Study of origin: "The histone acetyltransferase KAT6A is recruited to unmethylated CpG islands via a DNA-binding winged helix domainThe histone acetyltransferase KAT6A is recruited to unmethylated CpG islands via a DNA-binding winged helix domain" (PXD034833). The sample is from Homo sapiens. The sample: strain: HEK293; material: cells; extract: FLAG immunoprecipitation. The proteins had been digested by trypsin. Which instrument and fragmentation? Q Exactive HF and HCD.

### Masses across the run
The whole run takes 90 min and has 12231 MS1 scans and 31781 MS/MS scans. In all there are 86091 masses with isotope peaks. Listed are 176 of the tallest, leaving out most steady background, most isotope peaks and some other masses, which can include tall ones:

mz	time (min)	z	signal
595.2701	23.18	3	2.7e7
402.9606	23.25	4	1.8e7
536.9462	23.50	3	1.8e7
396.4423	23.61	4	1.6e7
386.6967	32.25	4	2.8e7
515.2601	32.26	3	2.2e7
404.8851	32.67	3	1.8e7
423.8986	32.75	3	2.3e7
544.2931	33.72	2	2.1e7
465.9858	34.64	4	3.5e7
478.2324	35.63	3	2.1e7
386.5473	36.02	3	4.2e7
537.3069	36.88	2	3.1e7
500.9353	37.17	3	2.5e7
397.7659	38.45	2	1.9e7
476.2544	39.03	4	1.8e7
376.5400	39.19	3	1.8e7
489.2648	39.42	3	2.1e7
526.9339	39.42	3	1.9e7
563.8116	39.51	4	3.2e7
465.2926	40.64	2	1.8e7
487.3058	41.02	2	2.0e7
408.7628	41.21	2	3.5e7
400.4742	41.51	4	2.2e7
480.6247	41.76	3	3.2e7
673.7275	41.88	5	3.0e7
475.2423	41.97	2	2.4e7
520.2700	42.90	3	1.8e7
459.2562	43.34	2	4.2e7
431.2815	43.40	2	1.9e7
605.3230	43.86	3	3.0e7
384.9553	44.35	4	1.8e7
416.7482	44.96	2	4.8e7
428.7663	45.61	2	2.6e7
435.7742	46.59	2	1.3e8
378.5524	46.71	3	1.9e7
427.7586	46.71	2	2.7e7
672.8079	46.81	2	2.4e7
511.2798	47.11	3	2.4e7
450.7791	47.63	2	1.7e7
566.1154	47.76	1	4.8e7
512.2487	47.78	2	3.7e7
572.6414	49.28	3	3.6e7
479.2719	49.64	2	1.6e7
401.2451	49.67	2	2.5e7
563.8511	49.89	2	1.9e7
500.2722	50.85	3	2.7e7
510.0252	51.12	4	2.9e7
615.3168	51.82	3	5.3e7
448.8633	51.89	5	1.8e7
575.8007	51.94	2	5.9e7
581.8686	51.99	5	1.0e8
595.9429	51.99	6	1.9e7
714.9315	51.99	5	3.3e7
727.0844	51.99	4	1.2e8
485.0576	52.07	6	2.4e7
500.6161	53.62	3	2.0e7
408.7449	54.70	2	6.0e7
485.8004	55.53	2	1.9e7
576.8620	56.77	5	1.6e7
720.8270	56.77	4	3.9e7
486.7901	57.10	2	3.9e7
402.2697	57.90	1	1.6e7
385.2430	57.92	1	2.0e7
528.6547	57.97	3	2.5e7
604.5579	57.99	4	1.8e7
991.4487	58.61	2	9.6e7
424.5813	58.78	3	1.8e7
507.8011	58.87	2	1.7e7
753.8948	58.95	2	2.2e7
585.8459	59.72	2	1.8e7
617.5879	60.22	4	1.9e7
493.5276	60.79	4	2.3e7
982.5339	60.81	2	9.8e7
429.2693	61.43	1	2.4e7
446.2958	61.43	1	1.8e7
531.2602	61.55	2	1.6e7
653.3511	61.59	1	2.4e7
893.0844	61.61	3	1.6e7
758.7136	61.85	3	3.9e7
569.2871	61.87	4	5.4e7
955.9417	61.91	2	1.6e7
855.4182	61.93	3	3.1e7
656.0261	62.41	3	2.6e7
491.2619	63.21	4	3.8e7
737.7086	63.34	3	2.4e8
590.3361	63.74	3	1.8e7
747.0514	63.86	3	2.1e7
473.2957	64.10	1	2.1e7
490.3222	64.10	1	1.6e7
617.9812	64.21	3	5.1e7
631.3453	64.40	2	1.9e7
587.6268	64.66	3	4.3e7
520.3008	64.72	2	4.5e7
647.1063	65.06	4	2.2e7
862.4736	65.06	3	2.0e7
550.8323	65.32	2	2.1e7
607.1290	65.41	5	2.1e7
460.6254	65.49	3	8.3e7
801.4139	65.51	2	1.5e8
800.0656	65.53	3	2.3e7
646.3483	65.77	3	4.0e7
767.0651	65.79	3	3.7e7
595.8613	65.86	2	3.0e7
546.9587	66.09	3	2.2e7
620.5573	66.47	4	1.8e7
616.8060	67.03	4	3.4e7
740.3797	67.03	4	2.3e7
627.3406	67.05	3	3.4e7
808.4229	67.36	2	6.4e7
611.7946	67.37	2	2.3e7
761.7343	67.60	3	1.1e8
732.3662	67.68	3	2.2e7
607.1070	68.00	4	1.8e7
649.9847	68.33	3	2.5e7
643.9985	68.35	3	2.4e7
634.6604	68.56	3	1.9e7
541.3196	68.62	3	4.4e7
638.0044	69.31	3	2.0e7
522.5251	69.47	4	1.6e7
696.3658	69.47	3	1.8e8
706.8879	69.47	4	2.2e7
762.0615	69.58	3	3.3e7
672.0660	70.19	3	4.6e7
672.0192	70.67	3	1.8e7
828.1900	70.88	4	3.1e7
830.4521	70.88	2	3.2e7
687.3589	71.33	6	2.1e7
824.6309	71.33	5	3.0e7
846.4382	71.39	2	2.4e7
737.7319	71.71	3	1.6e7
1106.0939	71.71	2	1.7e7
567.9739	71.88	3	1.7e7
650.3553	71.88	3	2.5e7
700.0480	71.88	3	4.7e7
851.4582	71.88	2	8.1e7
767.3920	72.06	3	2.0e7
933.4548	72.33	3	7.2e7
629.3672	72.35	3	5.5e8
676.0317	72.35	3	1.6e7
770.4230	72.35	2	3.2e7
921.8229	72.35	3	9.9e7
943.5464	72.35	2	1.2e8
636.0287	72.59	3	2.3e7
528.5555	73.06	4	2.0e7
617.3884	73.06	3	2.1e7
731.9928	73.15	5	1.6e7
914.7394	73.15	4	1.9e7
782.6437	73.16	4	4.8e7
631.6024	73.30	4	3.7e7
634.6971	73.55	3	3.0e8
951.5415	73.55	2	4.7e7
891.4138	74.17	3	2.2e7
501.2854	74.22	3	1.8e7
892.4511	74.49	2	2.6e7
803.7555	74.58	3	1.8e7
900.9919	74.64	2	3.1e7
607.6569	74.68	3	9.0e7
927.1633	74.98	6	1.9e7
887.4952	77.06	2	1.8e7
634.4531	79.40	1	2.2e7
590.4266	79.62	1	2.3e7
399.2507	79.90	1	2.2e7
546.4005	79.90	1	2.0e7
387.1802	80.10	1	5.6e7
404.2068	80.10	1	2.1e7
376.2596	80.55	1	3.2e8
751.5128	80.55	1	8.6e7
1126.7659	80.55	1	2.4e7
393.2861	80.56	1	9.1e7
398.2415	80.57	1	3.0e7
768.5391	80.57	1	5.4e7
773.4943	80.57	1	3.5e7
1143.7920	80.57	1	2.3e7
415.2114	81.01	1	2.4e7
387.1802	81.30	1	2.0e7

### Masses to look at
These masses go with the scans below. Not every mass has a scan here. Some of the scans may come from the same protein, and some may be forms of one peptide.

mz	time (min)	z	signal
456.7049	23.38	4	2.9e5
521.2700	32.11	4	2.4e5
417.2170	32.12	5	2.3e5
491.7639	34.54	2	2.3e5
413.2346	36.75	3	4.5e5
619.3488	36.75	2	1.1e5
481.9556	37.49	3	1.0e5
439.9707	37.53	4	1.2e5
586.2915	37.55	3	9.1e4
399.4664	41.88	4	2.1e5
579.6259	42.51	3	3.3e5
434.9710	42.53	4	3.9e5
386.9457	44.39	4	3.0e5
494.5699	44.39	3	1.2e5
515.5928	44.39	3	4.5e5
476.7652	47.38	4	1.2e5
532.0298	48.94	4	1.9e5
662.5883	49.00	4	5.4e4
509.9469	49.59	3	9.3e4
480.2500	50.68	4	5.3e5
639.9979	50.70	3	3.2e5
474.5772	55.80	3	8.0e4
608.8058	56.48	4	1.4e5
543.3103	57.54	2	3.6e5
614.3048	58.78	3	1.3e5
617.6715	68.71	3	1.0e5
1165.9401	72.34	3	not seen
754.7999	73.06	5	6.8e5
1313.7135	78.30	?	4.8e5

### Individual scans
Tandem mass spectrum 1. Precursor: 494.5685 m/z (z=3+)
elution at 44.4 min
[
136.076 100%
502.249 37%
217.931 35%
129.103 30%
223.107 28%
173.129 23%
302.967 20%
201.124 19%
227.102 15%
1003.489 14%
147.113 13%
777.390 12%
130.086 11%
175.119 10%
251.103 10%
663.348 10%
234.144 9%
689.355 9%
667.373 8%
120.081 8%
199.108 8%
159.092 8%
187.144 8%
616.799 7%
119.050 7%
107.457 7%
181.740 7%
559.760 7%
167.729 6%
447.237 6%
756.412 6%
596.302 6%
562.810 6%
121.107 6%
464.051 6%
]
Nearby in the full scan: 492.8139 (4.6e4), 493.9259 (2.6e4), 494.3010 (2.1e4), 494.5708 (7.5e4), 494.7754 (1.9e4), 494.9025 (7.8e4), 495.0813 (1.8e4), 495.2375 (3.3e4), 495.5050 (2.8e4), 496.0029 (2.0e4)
Top candidate: YSLDPENPTKSCK (prob. 0.99)
Ion assignments:
[
136.076 100% Imm-Y
502.249 37% y9(2+)
217.931 35% unknown
129.103 30% y1-H2O
223.107 28% a2
173.129 23% SL-CO internal
302.967 20% unknown
201.124 19% SL internal
227.102 15% PE internal
1003.489 14% y9
147.113 13% y1
777.390 12% y7
130.086 11% y1-NH3
175.119 10% unknown
251.103 10% b2
663.348 10% y6
234.144 9% unknown
689.355 9% unknown
667.373 8% unknown
120.081 8% unknown
199.108 8% PT internal
159.092 8% unknown
187.144 8% unknown
616.799 7% b11(2+)
119.050 7% unknown
107.457 7% unknown
181.740 7% unknown
559.760 7% y10(2+)
167.729 6% unknown
447.237 6% y4-H2O
756.412 6% unknown
596.302 6% unknown
562.810 6% unknown
121.107 6% unknown
464.051 6% unknown
]

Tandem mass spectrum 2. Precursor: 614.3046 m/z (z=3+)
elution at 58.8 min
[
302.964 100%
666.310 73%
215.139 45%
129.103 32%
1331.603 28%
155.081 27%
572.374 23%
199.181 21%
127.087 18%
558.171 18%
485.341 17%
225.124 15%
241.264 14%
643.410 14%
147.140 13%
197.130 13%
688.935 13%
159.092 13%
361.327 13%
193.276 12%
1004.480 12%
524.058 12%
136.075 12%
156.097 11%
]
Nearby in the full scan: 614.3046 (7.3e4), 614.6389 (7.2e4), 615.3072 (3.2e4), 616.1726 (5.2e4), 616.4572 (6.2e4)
Top candidate: ELGPLPDDDDMASPKLK (prob. 0.90)
Ion assignments:
[
302.964 100% unknown
666.310 73% y12(2+)
215.139 45% a2
129.103 32% y1-H2O
1331.603 28% y12
155.081 27% unknown
572.374 23% y5
199.181 21% unknown
127.087 18% unknown
558.171 18% unknown
485.341 17% y4
225.124 15% b2-H2O
241.264 14% unknown
643.410 14% y6
147.140 13% unknown
197.130 13% unknown
688.935 13% unknown
159.092 13% unknown
361.327 13% unknown
193.276 12% unknown
1004.480 12% unknown
524.058 12% unknown
136.075 12% unknown
156.097 11% unknown
]

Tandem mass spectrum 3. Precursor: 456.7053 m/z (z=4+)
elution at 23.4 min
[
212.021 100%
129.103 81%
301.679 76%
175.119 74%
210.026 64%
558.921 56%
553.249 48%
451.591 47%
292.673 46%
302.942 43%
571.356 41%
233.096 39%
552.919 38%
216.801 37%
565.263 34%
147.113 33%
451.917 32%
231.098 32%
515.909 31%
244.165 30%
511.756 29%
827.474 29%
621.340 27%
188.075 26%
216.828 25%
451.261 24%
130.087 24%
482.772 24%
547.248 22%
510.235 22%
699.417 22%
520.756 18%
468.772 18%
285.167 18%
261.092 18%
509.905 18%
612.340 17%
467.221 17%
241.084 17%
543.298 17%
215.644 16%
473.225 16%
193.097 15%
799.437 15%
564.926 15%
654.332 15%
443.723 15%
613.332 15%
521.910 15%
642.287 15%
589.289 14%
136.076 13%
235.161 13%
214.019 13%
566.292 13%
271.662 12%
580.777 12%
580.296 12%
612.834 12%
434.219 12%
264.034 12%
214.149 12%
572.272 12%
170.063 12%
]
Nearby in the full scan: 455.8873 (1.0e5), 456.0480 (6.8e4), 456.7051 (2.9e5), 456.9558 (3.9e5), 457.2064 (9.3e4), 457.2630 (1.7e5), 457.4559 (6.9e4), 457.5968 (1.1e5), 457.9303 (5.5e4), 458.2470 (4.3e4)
Top candidate: MEEEQHHWDDRRR (prob. 0.99)
Ion assignments:
[
212.021 100% unknown
129.103 81% unknown
301.679 76% y4(2+)
175.119 74% y1
210.026 64% unknown
558.921 56% unknown
553.249 48% unknown
451.591 47% unknown
292.673 46% y4-H2O(2+)
302.942 43% unknown
571.356 41% unknown
233.096 39% a2
552.919 38% unknown
216.801 37% unknown
565.263 34% unknown
147.113 33% unknown
451.917 32% unknown
231.098 32% unknown
515.909 31% unknown
244.165 30% y3(2+)
511.756 29% y7-H2O(2+)
827.474 29% unknown
621.340 27% unknown
188.075 26% unknown
216.828 25% unknown
451.261 24% unknown
130.087 24% unknown
482.772 24% unknown
547.248 22% unknown
510.235 22% unknown
699.417 22% unknown
520.756 18% y7(2+)
468.772 18% unknown
285.167 18% unknown
261.092 18% b2
509.905 18% unknown
612.340 17% unknown
467.221 17% unknown
241.084 17% unknown
543.298 17% unknown
215.644 16% unknown
473.225 16% unknown
193.097 15% unknown
799.437 15% unknown
564.926 15% y12(3+)
654.332 15% unknown
443.723 15% y6-NH3(2+)
613.332 15% unknown
521.910 15% y11(3+)
642.287 15% unknown
589.289 14% y8(2+)
136.076 13% unknown
235.161 13% unknown
214.019 13% unknown
566.292 13% unknown
271.662 12% unknown
580.777 12% y8-NH3(2+)
580.296 12% unknown
612.834 12% unknown
434.219 12% unknown
264.034 12% unknown
214.149 12% unknown
572.272 12% unknown
170.063 12% unknown
]

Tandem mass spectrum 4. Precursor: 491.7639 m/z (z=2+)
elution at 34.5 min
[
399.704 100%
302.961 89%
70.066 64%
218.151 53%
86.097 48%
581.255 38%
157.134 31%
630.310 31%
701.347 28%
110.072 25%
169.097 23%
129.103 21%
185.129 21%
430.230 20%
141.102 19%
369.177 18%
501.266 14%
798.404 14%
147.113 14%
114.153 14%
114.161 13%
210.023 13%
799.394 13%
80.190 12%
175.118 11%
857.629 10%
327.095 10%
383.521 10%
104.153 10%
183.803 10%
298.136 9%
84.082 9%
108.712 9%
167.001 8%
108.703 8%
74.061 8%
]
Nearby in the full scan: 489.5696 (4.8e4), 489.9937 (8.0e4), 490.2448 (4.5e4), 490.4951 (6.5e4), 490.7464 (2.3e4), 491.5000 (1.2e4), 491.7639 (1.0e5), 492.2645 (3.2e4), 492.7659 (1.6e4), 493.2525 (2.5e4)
Top candidate: IAPAEAPDAK (prob. 0.99)
Ion assignments:
[
399.704 100% y8(2+)
302.961 89% unknown
70.066 64% Imm-P
218.151 53% y2
86.097 48% Imm-L/I
581.255 38% PAEAPD internal
157.134 31% a2
630.310 31% y6
701.347 28% y7
110.072 25% unknown
169.097 23% AP internal
129.103 21% y1-H2O
185.129 21% b2
430.230 20% y4
141.102 19% AP-CO internal
369.177 18% APAE internal
501.266 14% y5
798.404 14% y8
147.113 14% y1
114.153 14% unknown
114.161 13% unknown
210.023 13% unknown
799.394 13% unknown
80.190 12% unknown
175.118 11% unknown
857.629 10% unknown
327.095 10% unknown
383.521 10% unknown
104.153 10% unknown
183.803 10% unknown
298.136 9% unknown
84.082 9% Imm-K-NH3
108.712 9% unknown
167.001 8% unknown
108.703 8% unknown
74.061 8% unknown
]

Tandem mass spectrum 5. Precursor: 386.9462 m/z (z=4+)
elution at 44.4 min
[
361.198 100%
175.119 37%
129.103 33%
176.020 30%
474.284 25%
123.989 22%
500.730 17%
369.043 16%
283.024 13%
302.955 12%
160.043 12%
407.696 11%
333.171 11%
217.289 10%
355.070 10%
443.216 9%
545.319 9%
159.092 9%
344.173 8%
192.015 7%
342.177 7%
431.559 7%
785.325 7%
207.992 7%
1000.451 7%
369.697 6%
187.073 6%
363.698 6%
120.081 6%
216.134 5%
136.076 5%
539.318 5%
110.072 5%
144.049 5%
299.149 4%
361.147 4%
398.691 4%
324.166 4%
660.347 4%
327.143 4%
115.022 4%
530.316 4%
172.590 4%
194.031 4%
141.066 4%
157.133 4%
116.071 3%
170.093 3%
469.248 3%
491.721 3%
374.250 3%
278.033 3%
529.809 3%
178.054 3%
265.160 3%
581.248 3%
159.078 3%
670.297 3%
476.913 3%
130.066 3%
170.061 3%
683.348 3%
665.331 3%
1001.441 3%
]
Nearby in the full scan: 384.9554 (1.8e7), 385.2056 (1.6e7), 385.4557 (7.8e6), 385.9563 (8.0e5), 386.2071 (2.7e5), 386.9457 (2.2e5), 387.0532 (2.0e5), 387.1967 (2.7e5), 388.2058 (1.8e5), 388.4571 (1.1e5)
Top candidate: SKGAHTTMADALWR (prob. 0.99)
Ion assignments:
[
361.198 100% y2
175.119 37% y1
129.103 33% unknown
176.020 30% unknown
474.284 25% y3
123.989 22% unknown
500.730 17% b10(2+)
369.043 16% unknown
283.024 13% unknown
302.955 12% unknown
160.043 12% unknown
407.696 11% b8(2+)
333.171 11% b7-H2O(2+)
217.289 10% unknown
355.070 10% unknown
443.216 9% b9(2+)
545.319 9% y4
159.092 9% Imm-W
344.173 8% y2-NH3
192.015 7% unknown
342.177 7% b7(2+)
431.559 7% unknown
785.325 7% unknown
207.992 7% unknown
1000.451 7% b10
369.697 6% unknown
187.073 6% AD internal
363.698 6% unknown
120.081 6% unknown
216.134 5% b2
136.076 5% unknown
539.318 5% unknown
110.072 5% Imm-H
144.049 5% unknown
299.149 4% unknown
361.147 4% unknown
398.691 4% b8-H2O(2+)
324.166 4% unknown
660.347 4% y5
327.143 4% unknown
115.022 4% unknown
530.316 4% unknown
172.590 4% y2-NH3(2+)
194.031 4% unknown
141.066 4% unknown
157.133 4% unknown
116.071 3% unknown
170.093 3% unknown
469.248 3% unknown
491.721 3% b10-H2O(2+)
374.250 3% unknown
278.033 3% unknown
529.809 3% unknown
178.054 3% unknown
265.160 3% unknown
581.248 3% unknown
159.078 3% AD-CO internal
670.297 3% unknown
476.913 3% unknown
130.066 3% unknown
170.061 3% unknown
683.348 3% b7
665.331 3% unknown
1001.441 3% unknown
]

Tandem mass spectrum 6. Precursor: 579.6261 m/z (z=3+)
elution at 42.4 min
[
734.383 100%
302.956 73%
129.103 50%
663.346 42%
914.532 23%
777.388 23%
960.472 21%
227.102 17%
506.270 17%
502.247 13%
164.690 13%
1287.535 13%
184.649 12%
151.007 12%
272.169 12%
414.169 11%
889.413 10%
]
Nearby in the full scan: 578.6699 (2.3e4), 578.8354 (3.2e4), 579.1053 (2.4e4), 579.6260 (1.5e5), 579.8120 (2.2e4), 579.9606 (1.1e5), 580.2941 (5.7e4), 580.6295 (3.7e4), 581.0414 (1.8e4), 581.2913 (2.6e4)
Compared with scan 1, this peptide measures about 255.17 Da heavier. The peaks in common include that scan's y6, y7 and y9(2+). Shifted by that mass: scan 1's b2 to 506.270 (b4 here).
Top candidate: VRYSLDPENPTKSCK (prob. 0.90)
Ion assignments:
[
734.383 100% b6
302.956 73% unknown
129.103 50% y1-H2O
663.346 42% y6
914.532 23% unknown
777.388 23% y7
960.472 21% b8
227.102 17% PE internal
506.270 17% b4
502.247 13% y9(2+)
164.690 13% unknown
1287.535 13% unknown
184.649 12% unknown
151.007 12% unknown
272.169 12% unknown
414.169 11% unknown
889.413 10% y8-NH3
]

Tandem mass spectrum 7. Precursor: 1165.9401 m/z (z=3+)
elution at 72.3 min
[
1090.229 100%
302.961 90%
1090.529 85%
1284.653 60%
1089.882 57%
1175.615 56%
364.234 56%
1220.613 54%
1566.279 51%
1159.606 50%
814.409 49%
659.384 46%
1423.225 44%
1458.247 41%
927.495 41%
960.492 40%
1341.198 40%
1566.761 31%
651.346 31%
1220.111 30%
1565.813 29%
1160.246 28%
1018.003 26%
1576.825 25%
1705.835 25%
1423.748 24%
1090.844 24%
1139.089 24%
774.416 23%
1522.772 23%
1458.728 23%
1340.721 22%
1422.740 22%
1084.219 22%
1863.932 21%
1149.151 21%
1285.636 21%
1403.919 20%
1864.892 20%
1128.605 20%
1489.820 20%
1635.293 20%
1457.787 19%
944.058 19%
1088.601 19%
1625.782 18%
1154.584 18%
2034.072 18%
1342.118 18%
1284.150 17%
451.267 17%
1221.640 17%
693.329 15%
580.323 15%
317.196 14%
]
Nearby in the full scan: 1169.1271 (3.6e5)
Top candidate: LLHSEAYLKYIEGLSAESN[+0.9840]SISKWDQTLAAR isolated at M+1 (prob. 0.80) / LLHSEAYLKYIEGLSAESNSISKWDQTLAAR isolated at M+2 (prob. 0.10)
Deamidation and a 13C precursor both add about 1 Da.
Ion assignments for the first candidate:
[
1090.229 100% unknown
302.961 90% unknown
1090.529 85% unknown
1284.653 60% y23(2+)
1089.882 57% unknown
1175.615 56% y10
364.234 56% b3
1220.613 54% y22(2+)
1566.279 51% y28(2+)
1159.606 50% prec-H2O(3+)
814.409 49% b7
659.384 46% y6
1423.225 44% unknown
1458.247 41% y26(2+)
927.495 41% b8
960.492 40% y8
1341.198 40% y24(2+)
1566.761 31% unknown
651.346 31% b6
1220.111 30% unknown
1565.813 29% unknown
1160.246 28% unknown
1018.003 26% y19(2+)
1576.825 25% unknown
1705.835 25% unknown
1423.748 24% unknown
1090.844 24% unknown
1139.089 24% y21(2+)
774.416 23% y7
1522.772 23% y27(2+)
1458.728 23% unknown
1340.721 22% unknown
1422.740 22% y25(2+)
1084.219 22% unknown
1863.932 21% unknown
1149.151 21% unknown
1285.636 21% unknown
1403.919 20% unknown
1864.892 20% y17
1128.605 20% unknown
1489.820 20% unknown
1635.293 20% unknown
1457.787 19% unknown
944.058 19% unknown
1088.601 19% y9
1625.782 18% y29-H2O(2+)
1154.584 18% unknown
2034.072 18% unknown
1342.118 18% unknown
1284.150 17% unknown
451.267 17% b4
1221.640 17% unknown
693.329 15% unknown
580.323 15% unknown
317.196 14% y3
]

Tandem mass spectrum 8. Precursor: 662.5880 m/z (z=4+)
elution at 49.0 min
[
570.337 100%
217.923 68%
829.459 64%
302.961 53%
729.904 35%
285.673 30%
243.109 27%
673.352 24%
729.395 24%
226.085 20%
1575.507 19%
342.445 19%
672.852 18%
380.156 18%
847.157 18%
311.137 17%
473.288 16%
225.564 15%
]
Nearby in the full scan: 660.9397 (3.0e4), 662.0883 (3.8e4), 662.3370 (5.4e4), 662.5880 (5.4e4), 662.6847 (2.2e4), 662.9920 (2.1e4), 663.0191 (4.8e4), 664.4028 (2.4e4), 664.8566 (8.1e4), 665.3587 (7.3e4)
Top candidate: not identified

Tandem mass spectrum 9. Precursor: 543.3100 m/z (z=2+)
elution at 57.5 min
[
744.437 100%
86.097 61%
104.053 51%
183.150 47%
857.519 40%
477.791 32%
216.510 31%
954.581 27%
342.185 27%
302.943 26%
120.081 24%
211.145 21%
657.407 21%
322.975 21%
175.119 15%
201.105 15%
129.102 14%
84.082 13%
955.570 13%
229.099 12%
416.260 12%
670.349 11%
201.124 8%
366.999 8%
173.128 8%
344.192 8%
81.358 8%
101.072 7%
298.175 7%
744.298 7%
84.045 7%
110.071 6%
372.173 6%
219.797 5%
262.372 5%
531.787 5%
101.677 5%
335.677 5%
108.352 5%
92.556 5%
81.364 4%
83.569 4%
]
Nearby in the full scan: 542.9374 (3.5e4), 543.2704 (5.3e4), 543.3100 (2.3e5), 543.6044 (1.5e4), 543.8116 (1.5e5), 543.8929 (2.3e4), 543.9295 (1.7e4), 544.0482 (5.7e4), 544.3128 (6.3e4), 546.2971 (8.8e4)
Top candidate: MPISLQQIR (prob. 0.99)
Ion assignments:
[
744.437 100% y6
86.097 61% Imm-L/I
104.053 51% Imm-M
183.150 47% PI-CO internal
857.519 40% y7
477.791 32% y8(2+)
216.510 31% unknown
954.581 27% y8
342.185 27% b3
302.943 26% unknown
120.081 24% unknown
211.145 21% PI internal
657.407 21% y5
322.975 21% unknown
175.119 15% y1
201.105 15% a2
129.102 14% unknown
84.082 13% unknown
955.570 13% unknown
229.099 12% b2
416.260 12% y3
670.349 11% b6
201.124 8% IS internal
366.999 8% unknown
173.128 8% IS-CO internal
344.192 8% unknown
81.358 8% unknown
101.072 7% Imm-Q
298.175 7% PIS internal
744.298 7% unknown
84.045 7% Imm-Q-NH3
110.071 6% unknown
372.173 6% unknown
219.797 5% unknown
262.372 5% unknown
531.787 5% unknown
101.677 5% unknown
335.677 5% unknown
108.352 5% unknown
92.556 5% unknown
81.364 4% unknown
83.569 4% unknown
]

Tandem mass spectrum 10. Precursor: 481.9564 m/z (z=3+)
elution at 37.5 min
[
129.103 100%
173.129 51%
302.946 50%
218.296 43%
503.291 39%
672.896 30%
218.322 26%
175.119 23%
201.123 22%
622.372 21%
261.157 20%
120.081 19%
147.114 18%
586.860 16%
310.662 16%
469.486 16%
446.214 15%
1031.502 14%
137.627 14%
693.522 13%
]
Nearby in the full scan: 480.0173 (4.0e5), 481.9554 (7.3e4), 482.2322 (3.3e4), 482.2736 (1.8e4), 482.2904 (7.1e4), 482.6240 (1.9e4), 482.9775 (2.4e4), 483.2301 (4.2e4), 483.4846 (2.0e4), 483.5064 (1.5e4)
Top candidate: VTAKELSLVNKNK (prob. 0.99)
Ion assignments:
[
129.103 100% y1-H2O
173.129 51% a2
302.946 50% unknown
218.296 43% unknown
503.291 39% y4
672.896 30% y12(2+)
218.322 26% unknown
175.119 23% unknown
201.123 22% b2
622.372 21% y11(2+)
261.157 20% y2
120.081 19% unknown
147.114 18% y1
586.860 16% y10(2+)
310.662 16% unknown
469.486 16% unknown
446.214 15% unknown
1031.502 14% unknown
137.627 14% unknown
693.522 13% unknown
]

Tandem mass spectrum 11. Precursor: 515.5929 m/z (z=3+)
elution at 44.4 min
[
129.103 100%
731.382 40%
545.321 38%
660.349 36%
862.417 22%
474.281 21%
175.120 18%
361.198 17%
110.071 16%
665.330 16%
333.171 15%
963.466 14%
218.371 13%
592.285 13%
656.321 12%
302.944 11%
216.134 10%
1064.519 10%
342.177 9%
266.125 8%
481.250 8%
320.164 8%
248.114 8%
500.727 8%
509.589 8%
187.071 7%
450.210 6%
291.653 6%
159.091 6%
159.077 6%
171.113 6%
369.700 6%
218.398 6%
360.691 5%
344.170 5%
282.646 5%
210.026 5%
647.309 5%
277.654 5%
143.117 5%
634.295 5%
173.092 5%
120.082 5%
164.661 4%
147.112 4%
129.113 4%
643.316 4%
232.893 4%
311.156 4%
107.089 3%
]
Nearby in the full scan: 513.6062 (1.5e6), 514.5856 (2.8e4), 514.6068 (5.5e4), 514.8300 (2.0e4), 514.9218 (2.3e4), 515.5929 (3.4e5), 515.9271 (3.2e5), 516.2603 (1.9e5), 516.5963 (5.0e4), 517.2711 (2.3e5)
Same neutral mass as scan 5, at another charge and at about the same time. Recurring here: scan 5's b2, b7(2+), b10(2+), y1, y2, y3, y4 and y5.
Top candidate: SKGAHTTMADALWR (prob. 0.99)
Ion assignments:
[
129.103 100% unknown
731.382 40% y6
545.321 38% y4
660.349 36% y5
862.417 22% y7
474.281 21% y3
175.120 18% y1
361.198 17% y2
110.071 16% Imm-H
665.330 16% y12(2+)
333.171 15% b7-H2O(2+)
963.466 14% y8
218.371 13% unknown
592.285 13% y10-H2O(2+)
656.321 12% y12-H2O(2+)
302.944 11% unknown
216.134 10% b2
1064.519 10% y9
342.177 9% b7(2+)
266.125 8% GAH internal
481.250 8% b5
320.164 8% unknown
248.114 8% unknown
500.727 8% b10(2+)
509.589 8% prec-H2O(3+)
187.071 7% AD internal
450.210 6% unknown
291.653 6% b6(2+)
159.091 6% Imm-W
159.077 6% AD-CO internal
171.113 6% unknown
369.700 6% unknown
218.398 6% unknown
360.691 5% unknown
344.170 5% y2-NH3
282.646 5% b6-H2O(2+)
210.026 5% unknown
647.309 5% unknown
277.654 5% unknown
143.117 5% unknown
634.295 5% unknown
173.092 5% unknown
120.082 5% unknown
164.661 4% unknown
147.112 4% unknown
129.113 4% Imm-R
643.316 4% y5-NH3
232.893 4% unknown
311.156 4% unknown
107.089 3% unknown
]

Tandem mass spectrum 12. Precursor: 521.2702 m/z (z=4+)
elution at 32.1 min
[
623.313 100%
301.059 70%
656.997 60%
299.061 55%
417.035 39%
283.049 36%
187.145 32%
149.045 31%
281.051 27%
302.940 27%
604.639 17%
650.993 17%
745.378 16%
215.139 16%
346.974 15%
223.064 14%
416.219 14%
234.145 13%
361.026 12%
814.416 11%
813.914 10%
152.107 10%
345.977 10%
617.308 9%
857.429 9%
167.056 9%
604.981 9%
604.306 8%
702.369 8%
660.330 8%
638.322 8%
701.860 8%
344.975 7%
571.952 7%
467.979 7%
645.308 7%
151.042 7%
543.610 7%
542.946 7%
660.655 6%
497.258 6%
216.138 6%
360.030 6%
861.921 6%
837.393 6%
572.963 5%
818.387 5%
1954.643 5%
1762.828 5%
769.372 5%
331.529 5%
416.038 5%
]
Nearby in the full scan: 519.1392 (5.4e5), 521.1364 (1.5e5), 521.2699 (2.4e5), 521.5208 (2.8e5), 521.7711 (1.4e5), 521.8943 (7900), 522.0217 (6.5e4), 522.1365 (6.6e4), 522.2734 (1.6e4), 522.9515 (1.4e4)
Top candidate: LTGPSHSKGSLGEERNPTSK (prob. 0.90)
Ion assignments:
[
623.313 100% y18(3+)
301.059 70% unknown
656.997 60% y19(3+)
299.061 55% unknown
417.035 39% unknown
283.049 36% unknown
187.145 32% a2
149.045 31% unknown
281.051 27% unknown
302.940 27% unknown
604.639 17% y17(3+) iso1
650.993 17% unknown
745.378 16% y14(2+)
215.139 16% b2
346.974 15% unknown
223.064 14% unknown
416.219 14% y7(2+)
234.145 13% y2
361.026 12% unknown
814.416 11% y15(2+) iso1
813.914 10% y15(2+)
152.107 10% unknown
345.977 10% unknown
617.308 9% b13-H2O(2+)
857.429 9% y16(2+)
167.056 9% unknown
604.981 9% unknown
604.306 8% y17(3+)
702.369 8% unknown
660.330 8% unknown
638.322 8% unknown
701.860 8% unknown
344.975 7% unknown
571.952 7% y16(3+)
467.979 7% unknown
645.308 7% unknown
151.042 7% unknown
543.610 7% unknown
542.946 7% y15(3+)
660.655 6% unknown
497.258 6% y14(3+)
216.138 6% unknown
360.030 6% unknown
861.921 6% unknown
837.393 6% unknown
572.963 5% unknown
818.387 5% unknown
1954.643 5% unknown
1762.828 5% unknown
769.372 5% unknown
331.529 5% unknown
416.038 5% unknown
]

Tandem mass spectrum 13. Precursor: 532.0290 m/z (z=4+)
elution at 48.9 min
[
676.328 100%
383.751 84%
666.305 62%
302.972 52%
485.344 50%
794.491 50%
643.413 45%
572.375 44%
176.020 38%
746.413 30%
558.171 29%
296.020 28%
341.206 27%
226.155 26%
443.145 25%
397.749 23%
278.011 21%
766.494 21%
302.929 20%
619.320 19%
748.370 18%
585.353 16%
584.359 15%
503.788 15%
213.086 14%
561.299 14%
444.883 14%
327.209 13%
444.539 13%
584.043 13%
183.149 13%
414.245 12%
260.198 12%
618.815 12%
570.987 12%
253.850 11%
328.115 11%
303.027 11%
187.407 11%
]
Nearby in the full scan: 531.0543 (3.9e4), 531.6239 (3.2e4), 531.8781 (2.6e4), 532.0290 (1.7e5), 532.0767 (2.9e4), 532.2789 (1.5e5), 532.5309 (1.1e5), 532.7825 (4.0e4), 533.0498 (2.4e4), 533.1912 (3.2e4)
Compared with scan 2, this peptide measures about 284.19 Da heavier. The peaks in common include that scan's y4, y5, y6 and y12(2+).
Top candidate: RKELGPLPDDDDMASPKLK (prob. 0.99)
Ion assignments:
[
676.328 100% b12(2+)
383.751 84% unknown
666.305 62% y12(2+)
302.972 52% unknown
485.344 50% y4
794.491 50% b7
643.413 45% y6
572.375 44% y5
176.020 38% unknown
746.413 30% unknown
558.171 29% PDDDD internal
296.020 28% unknown
341.206 27% b6(2+)
226.155 26% PK internal
443.145 25% unknown
397.749 23% b7(2+)
278.011 21% unknown
766.494 21% a7
302.929 20% unknown
619.320 19% unknown
748.370 18% unknown
585.353 16% unknown
584.359 15% b5
503.788 15% b9(2+)
213.086 14% PD internal
561.299 14% b10(2+)
444.883 14% unknown
327.209 13% unknown
444.539 13% y12(3+)
584.043 13% unknown
183.149 13% unknown
414.245 12% b3
260.198 12% y2
618.815 12% b11(2+)
570.987 12% unknown
253.850 11% unknown
328.115 11% PDD internal
303.027 11% unknown
187.407 11% unknown
]

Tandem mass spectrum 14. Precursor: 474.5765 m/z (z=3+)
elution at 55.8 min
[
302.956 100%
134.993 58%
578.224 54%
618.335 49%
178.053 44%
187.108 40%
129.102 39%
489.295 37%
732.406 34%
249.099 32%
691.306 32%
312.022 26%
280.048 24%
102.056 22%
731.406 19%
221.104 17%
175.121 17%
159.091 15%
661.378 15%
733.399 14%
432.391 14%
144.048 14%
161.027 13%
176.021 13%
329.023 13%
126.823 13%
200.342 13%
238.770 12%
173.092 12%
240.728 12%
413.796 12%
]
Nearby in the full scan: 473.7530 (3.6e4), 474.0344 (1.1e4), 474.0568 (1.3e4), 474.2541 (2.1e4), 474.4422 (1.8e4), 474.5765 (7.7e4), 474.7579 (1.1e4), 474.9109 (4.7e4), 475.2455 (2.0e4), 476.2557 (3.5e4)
Top candidate: [-17.0265]-QHAEELLEWKR (prob. 0.99)
Ion assignments:
[
302.956 100% unknown
134.993 58% unknown
578.224 54% b5
618.335 49% y4
178.053 44% unknown
187.108 40% unknown
129.102 39% unknown
489.295 37% y3
732.406 34% unknown
249.099 32% b2
691.306 32% b6
312.022 26% unknown
280.048 24% unknown
102.056 22% Imm-E
731.406 19% unknown
221.104 17% a2
175.121 17% y1
159.091 15% Imm-W
661.378 15% unknown
733.399 14% unknown
432.391 14% unknown
144.048 14% unknown
161.027 13% unknown
176.021 13% unknown
329.023 13% unknown
126.823 13% unknown
200.342 13% unknown
238.770 12% unknown
173.092 12% unknown
240.728 12% unknown
413.796 12% unknown
]

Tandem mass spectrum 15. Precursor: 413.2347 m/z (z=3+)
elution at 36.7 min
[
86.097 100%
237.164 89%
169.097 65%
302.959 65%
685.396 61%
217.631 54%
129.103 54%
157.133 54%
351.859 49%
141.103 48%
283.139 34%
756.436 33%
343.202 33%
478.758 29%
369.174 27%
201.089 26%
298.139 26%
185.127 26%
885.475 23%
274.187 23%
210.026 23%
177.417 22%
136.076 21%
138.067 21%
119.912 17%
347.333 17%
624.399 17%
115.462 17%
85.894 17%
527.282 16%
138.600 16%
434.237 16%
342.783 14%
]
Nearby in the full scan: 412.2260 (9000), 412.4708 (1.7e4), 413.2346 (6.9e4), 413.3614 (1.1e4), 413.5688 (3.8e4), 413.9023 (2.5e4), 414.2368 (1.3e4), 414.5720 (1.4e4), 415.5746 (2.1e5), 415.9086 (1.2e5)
Against scan 4, this peptide measures about 255.17 Da heavier. Recurring here: scan 4's b2. Shifted by that mass, divided by the ion's charge: scan 4's y4 to 685.396 (y6 here), y5 to 756.436 (y7 here), y6 to 885.475 (y8 here), y8(2+) to 527.282 (y10(2+) here).
Top candidate: IAPAEAPDAKVR (prob. 0.99)
Ion assignments:
[
86.097 100% Imm-L/I
237.164 89% y4(2+)
169.097 65% AP internal
302.959 65% unknown
685.396 61% y6
217.631 54% unknown
129.103 54% unknown
157.133 54% a2
351.859 49% y10(3+)
141.103 48% AP-CO internal
283.139 34% unknown
756.436 33% y7
343.202 33% y6(2+)
478.758 29% y9(2+)
369.174 27% APAE internal
201.089 26% unknown
298.139 26% PAE internal
185.127 26% b2
885.475 23% y8
274.187 23% y2
210.026 23% unknown
177.417 22% unknown
136.076 21% unknown
138.067 21% unknown
119.912 17% unknown
347.333 17% unknown
624.399 17% unknown
115.462 17% unknown
85.894 17% unknown
527.282 16% y10(2+)
138.600 16% unknown
434.237 16% y8-H2O(2+)
342.783 14% unknown
]

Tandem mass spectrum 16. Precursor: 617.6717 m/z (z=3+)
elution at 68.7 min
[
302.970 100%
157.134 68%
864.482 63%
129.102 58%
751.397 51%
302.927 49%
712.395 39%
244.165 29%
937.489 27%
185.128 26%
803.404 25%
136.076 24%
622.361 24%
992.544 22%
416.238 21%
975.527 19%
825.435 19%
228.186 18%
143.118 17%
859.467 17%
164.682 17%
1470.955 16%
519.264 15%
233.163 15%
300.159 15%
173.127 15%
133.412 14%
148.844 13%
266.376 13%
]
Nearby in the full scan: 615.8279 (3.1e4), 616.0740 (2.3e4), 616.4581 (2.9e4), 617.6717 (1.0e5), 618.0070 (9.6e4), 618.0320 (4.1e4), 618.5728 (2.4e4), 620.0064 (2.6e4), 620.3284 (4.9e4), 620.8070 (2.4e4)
Top candidate: ALDKLNGFQLENFTLK (prob. 0.90)
Ion assignments:
[
302.970 100% unknown
157.134 68% a2
864.482 63% y7
129.102 58% y1-H2O
751.397 51% y6
302.927 49% unknown
712.395 39% b7
244.165 29% unknown
937.489 27% unknown
185.128 26% b2
803.404 25% unknown
136.076 24% unknown
622.361 24% y5
992.544 22% y8
416.238 21% unknown
975.527 19% y8-NH3
825.435 19% y14-NH3(2+)
228.186 18% unknown
143.118 17% unknown
859.467 17% b8
164.682 17% unknown
1470.955 16% unknown
519.264 15% unknown
233.163 15% unknown
300.159 15% b3
173.127 15% unknown
133.412 14% unknown
148.844 13% unknown
266.376 13% unknown
]

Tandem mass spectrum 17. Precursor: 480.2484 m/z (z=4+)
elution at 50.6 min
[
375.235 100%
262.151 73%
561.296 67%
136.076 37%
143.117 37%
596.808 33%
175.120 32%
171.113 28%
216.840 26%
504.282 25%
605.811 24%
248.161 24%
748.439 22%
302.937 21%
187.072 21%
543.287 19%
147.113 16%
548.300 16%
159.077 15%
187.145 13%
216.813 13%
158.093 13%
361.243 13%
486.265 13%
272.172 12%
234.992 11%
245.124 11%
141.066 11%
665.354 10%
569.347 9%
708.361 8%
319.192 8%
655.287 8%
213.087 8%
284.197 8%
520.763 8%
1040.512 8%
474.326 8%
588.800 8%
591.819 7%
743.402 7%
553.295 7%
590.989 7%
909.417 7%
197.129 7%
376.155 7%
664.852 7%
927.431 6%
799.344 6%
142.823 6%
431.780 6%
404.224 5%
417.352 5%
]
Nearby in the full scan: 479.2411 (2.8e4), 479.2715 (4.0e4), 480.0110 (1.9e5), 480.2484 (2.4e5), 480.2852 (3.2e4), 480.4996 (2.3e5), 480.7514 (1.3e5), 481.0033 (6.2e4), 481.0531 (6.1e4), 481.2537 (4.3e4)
Top candidate: AVIKAQHPDYSFGELSR (prob. 0.90)
Ion assignments:
[
375.235 100% y3
262.151 73% y2
561.296 67% y5
136.076 37% Imm-Y
143.117 37% a2
596.808 33% b11-H2O(2+)
175.120 32% y1
171.113 28% b2
216.840 26% unknown
504.282 25% y4
605.811 24% b11(2+)
248.161 24% unknown
748.439 22% b7
302.937 21% unknown
187.072 21% GE internal
543.287 19% y5-H2O
147.113 16% unknown
548.300 16% unknown
159.077 15% GE-CO internal
187.145 13% unknown
216.813 13% unknown
158.093 13% y1-NH3
361.243 13% unknown
486.265 13% y4-H2O
272.172 12% unknown
234.992 11% unknown
245.124 11% y2-NH3
141.066 11% unknown
665.354 10% unknown
569.347 9% unknown
708.361 8% y6
319.192 8% unknown
655.287 8% unknown
213.087 8% PD internal
284.197 8% b3
520.763 8% unknown
1040.512 8% unknown
474.326 8% unknown
588.800 8% unknown
591.819 7% unknown
743.402 7% unknown
553.295 7% b10-H2O(2+)
590.989 7% unknown
909.417 7% unknown
197.129 7% unknown
376.155 7% unknown
664.852 7% unknown
927.431 6% unknown
799.344 6% unknown
142.823 6% unknown
431.780 6% unknown
404.224 5% unknown
417.352 5% unknown
]

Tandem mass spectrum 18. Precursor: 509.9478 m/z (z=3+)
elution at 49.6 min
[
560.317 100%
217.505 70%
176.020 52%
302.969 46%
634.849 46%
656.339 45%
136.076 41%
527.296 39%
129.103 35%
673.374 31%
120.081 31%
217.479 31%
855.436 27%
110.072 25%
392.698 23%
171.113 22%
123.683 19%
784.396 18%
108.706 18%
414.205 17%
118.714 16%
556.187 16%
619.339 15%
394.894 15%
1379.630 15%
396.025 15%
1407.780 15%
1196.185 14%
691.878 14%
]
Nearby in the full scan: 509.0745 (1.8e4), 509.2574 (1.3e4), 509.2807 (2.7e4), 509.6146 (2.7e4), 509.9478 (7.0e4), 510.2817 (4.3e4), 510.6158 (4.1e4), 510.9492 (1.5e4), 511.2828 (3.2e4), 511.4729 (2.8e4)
Top candidate: RQELEQALGIRNT (prob. 0.99)
Ion assignments:
[
560.317 100% y5
217.505 70% unknown
176.020 52% unknown
302.969 46% unknown
634.849 46% unknown
656.339 45% b5
136.076 41% unknown
527.296 39% b4
129.103 35% unknown
673.374 31% unknown
120.081 31% unknown
217.479 31% unknown
855.436 27% b7
110.072 25% unknown
392.698 23% b6(2+)
171.113 22% unknown
123.683 19% unknown
784.396 18% b6
108.706 18% unknown
414.205 17% b3
118.714 16% unknown
556.187 16% unknown
619.339 15% unknown
394.894 15% unknown
1379.630 15% unknown
396.025 15% unknown
1407.780 15% unknown
1196.185 14% unknown
691.878 14% unknown
]

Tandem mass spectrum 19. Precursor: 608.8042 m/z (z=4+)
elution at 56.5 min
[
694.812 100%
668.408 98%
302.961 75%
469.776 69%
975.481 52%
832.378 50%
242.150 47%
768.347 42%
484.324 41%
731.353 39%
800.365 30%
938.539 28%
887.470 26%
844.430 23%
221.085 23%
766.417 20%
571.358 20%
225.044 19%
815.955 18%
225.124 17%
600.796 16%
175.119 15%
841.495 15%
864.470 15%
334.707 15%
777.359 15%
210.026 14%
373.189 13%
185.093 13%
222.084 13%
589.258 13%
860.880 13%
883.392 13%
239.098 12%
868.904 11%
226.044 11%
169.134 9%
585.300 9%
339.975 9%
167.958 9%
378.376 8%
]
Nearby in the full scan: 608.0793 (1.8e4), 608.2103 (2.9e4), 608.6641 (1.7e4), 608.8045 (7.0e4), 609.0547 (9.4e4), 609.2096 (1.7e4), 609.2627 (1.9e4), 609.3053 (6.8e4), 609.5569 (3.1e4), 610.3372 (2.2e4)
Top candidate: RVNEWDSRTEDFQTPSPVLR (prob. 0.90)
Ion assignments:
[
694.812 100% b11(2+)
668.408 98% y6
302.961 75% unknown
469.776 69% unknown
975.481 52% unknown
832.378 50% b13(2+)
242.150 47% unknown
768.347 42% b12(2+)
484.324 41% y4
731.353 39% unknown
800.365 30% b6
938.539 28% unknown
887.470 26% unknown
844.430 23% unknown
221.085 23% unknown
766.417 20% unknown
571.358 20% y5
225.044 19% unknown
815.955 18% unknown
225.124 17% unknown
600.796 16% unknown
175.119 15% y1
841.495 15% unknown
864.470 15% unknown
334.707 15% y6(2+)
777.359 15% unknown
210.026 14% unknown
373.189 13% unknown
185.093 13% unknown
222.084 13% unknown
589.258 13% unknown
860.880 13% unknown
883.392 13% unknown
239.098 12% unknown
868.904 11% unknown
226.044 11% unknown
169.134 9% unknown
585.300 9% unknown
339.975 9% unknown
167.958 9% unknown
378.376 8% unknown
]

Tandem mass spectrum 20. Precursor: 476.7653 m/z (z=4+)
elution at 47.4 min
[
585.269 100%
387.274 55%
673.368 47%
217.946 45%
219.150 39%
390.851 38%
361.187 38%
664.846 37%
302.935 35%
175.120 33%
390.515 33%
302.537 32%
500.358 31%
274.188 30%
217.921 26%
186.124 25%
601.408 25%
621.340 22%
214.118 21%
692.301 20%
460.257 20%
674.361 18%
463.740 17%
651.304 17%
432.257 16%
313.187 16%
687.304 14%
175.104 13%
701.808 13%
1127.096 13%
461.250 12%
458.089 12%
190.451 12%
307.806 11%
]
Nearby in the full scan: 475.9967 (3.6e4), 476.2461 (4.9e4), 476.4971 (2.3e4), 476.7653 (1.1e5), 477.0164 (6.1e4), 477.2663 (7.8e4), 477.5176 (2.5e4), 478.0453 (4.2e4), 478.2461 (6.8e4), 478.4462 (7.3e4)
Top candidate: no reliable match

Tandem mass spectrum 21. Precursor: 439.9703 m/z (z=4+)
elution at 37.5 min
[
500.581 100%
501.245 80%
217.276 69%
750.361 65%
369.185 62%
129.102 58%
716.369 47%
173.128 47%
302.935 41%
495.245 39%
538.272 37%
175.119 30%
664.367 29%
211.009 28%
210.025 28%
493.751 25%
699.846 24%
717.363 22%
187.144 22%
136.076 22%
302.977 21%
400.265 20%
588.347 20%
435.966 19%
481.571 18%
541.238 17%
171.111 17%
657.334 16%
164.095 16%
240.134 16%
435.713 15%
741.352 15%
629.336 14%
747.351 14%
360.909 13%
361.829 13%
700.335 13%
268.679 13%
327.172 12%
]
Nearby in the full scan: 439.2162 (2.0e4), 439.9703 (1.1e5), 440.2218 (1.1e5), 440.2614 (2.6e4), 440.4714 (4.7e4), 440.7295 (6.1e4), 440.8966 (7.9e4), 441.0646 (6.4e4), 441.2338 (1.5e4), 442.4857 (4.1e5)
Top candidate: GSLGEERNPTSKYYR (prob. 0.99)
Ion assignments:
[
500.581 100% y12(3+)
501.245 80% y3
217.276 69% unknown
750.361 65% y12(2+)
369.185 62% unknown
129.102 58% unknown
716.369 47% y5
173.128 47% unknown
302.935 41% unknown
495.245 39% unknown
538.272 37% y13(3+)
175.119 30% y1
664.367 29% unknown
211.009 28% unknown
210.025 28% unknown
493.751 25% unknown
699.846 24% unknown
717.363 22% unknown
187.144 22% unknown
136.076 22% Imm-Y
302.977 21% unknown
400.265 20% unknown
588.347 20% unknown
435.966 19% prec-NH3(4+) iso1
481.571 18% y11(3+)
541.238 17% unknown
171.111 17% LG internal
657.334 16% y10(2+)
164.095 16% unknown
240.134 16% b3-H2O
435.713 15% prec-NH3(4+)
741.352 15% y12-H2O(2+)
629.336 14% y4
747.351 14% unknown
360.909 13% unknown
361.829 13% unknown
700.335 13% unknown
268.679 13% unknown
327.172 12% unknown
]

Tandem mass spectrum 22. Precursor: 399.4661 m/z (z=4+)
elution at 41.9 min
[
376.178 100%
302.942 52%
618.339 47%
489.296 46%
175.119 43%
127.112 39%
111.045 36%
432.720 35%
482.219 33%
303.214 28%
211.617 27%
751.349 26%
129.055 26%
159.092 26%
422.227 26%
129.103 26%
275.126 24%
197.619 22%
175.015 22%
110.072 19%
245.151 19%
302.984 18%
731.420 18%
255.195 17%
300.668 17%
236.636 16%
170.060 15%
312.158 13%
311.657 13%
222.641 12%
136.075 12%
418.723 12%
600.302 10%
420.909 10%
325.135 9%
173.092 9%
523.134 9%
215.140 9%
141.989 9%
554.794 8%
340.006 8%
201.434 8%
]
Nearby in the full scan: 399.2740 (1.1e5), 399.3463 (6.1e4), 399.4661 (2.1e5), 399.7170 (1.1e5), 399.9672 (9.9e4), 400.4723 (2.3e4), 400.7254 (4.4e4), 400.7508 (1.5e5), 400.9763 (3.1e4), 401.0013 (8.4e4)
Against scan 14, the neutral mass is about 173.13 Da heavier. The peaks in common include scan 14's y1, y3 and y4. Moved by the same mass: that scan's b2 to 422.227 (b3 here), b5 to 751.349 (b6 here).
Top candidate: RQHAEELLEWKR (prob. 0.99)
Ion assignments:
[
376.178 100% b6(2+)
302.942 52% unknown
618.339 47% y4
489.296 46% y3
175.119 43% y1
127.112 39% unknown
111.045 36% unknown
432.720 35% b7(2+)
482.219 33% unknown
303.214 28% y2
211.617 27% b3(2+)
751.349 26% b6
129.055 26% unknown
159.092 26% Imm-W
422.227 26% b3
129.103 26% unknown
275.126 24% unknown
197.619 22% unknown
175.015 22% unknown
110.072 19% Imm-H
245.151 19% y3(2+)
302.984 18% unknown
731.420 18% y5
255.195 17% unknown
300.668 17% y4-H2O(2+)
236.636 16% y3-NH3(2+)
170.060 15% unknown
312.158 13% unknown
311.657 13% b5(2+)
222.641 12% unknown
136.075 12% unknown
418.723 12% unknown
600.302 10% unknown
420.909 10% unknown
325.135 9% unknown
173.092 9% unknown
523.134 9% unknown
215.140 9% unknown
141.989 9% unknown
554.794 8% unknown
340.006 8% unknown
201.434 8% unknown
]

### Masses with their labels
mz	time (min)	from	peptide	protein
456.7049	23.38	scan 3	MEEEQHHWDDRRR	ZFR
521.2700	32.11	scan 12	LTGPSHSKGSLGEERNPTSK	PBRM1
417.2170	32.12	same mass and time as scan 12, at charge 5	LTGPSHSKGSLGEERNPTSK	PBRM1
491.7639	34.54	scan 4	IAPAEAPDAK	IGF2BP3
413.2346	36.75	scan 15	IAPAEAPDAKVR	IGF2BP3
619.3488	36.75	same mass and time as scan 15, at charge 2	IAPAEAPDAKVR	IGF2BP3
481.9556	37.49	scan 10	VTAKELSLVNKNK	LIMA1
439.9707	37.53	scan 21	GSLGEERNPTSKYYR	PBRM1
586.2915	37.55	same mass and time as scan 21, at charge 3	GSLGEERNPTSKYYR	PBRM1
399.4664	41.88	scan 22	RQHAEELLEWKR	CEP350
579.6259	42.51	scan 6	VRYSLDPENPTKSCK	RPL17
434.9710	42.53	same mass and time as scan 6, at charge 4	VRYSLDPENPTKSCK	RPL17
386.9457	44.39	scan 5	SKGAHTTMADALWR	PBRM1
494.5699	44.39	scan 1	YSLDPENPTKSCK	RPL17
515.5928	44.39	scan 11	SKGAHTTMADALWR	PBRM1
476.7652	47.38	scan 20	unlabelled	-
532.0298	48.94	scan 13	RKELGPLPDDDDMASPKLK	PBRM1
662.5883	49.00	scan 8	unlabelled	-
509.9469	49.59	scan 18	RQELEQALGIRNT	SMARCD1
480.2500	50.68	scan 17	AVIKAQHPDYSFGELSR	PBRM1
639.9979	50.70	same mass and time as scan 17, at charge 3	AVIKAQHPDYSFGELSR	PBRM1
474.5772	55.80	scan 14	[-17.0265]-QHAEELLEWKR	CEP350
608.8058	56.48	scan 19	RVNEWDSRTEDFQTPSPVLR	CEP350
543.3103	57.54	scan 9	MPISLQQIR	PBRM1
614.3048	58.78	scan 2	ELGPLPDDDDMASPKLK	PBRM1
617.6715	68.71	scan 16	ALDKLNGFQLENFTLK	IGF2BP3
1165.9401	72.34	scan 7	LLHSEAYLKYIEGLSAESN[+0.9840]SISKWDQTLAAR isolated at M+1 (uncertain)	PBRM1
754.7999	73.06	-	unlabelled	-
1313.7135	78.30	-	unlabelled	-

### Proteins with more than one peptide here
- Scans 1 and 6: 2 peptides of Large ribosomal subunit protein uL22 (RPL17, P18621). These scans cover residues 2-16 of its 184 residues.
- Scans 2, 5, 7, 9, 11, 12, 13, 17 and 21: 8 peptides of Protein polybromo-1 (PBRM1, Q86U86). These scans cover residues 310-332, 426-434, 622-640, 1395-1411, 1604-1634 and 1655-1668 of its 1689 residues.
- Scans 4, 15 and 16: 3 peptides of Insulin-like growth factor 2 mRNA-binding protein 3 (IGF2BP3, O00425). These scans cover residues 135-150 and 441-452 of its 579 residues.
- Scans 14, 19 and 22: 3 peptides of Centrosome-associated protein 350 (CEP350, Q5VT06). These scans cover residues 1869-1880 and 2191-2210 of its 3117 residues.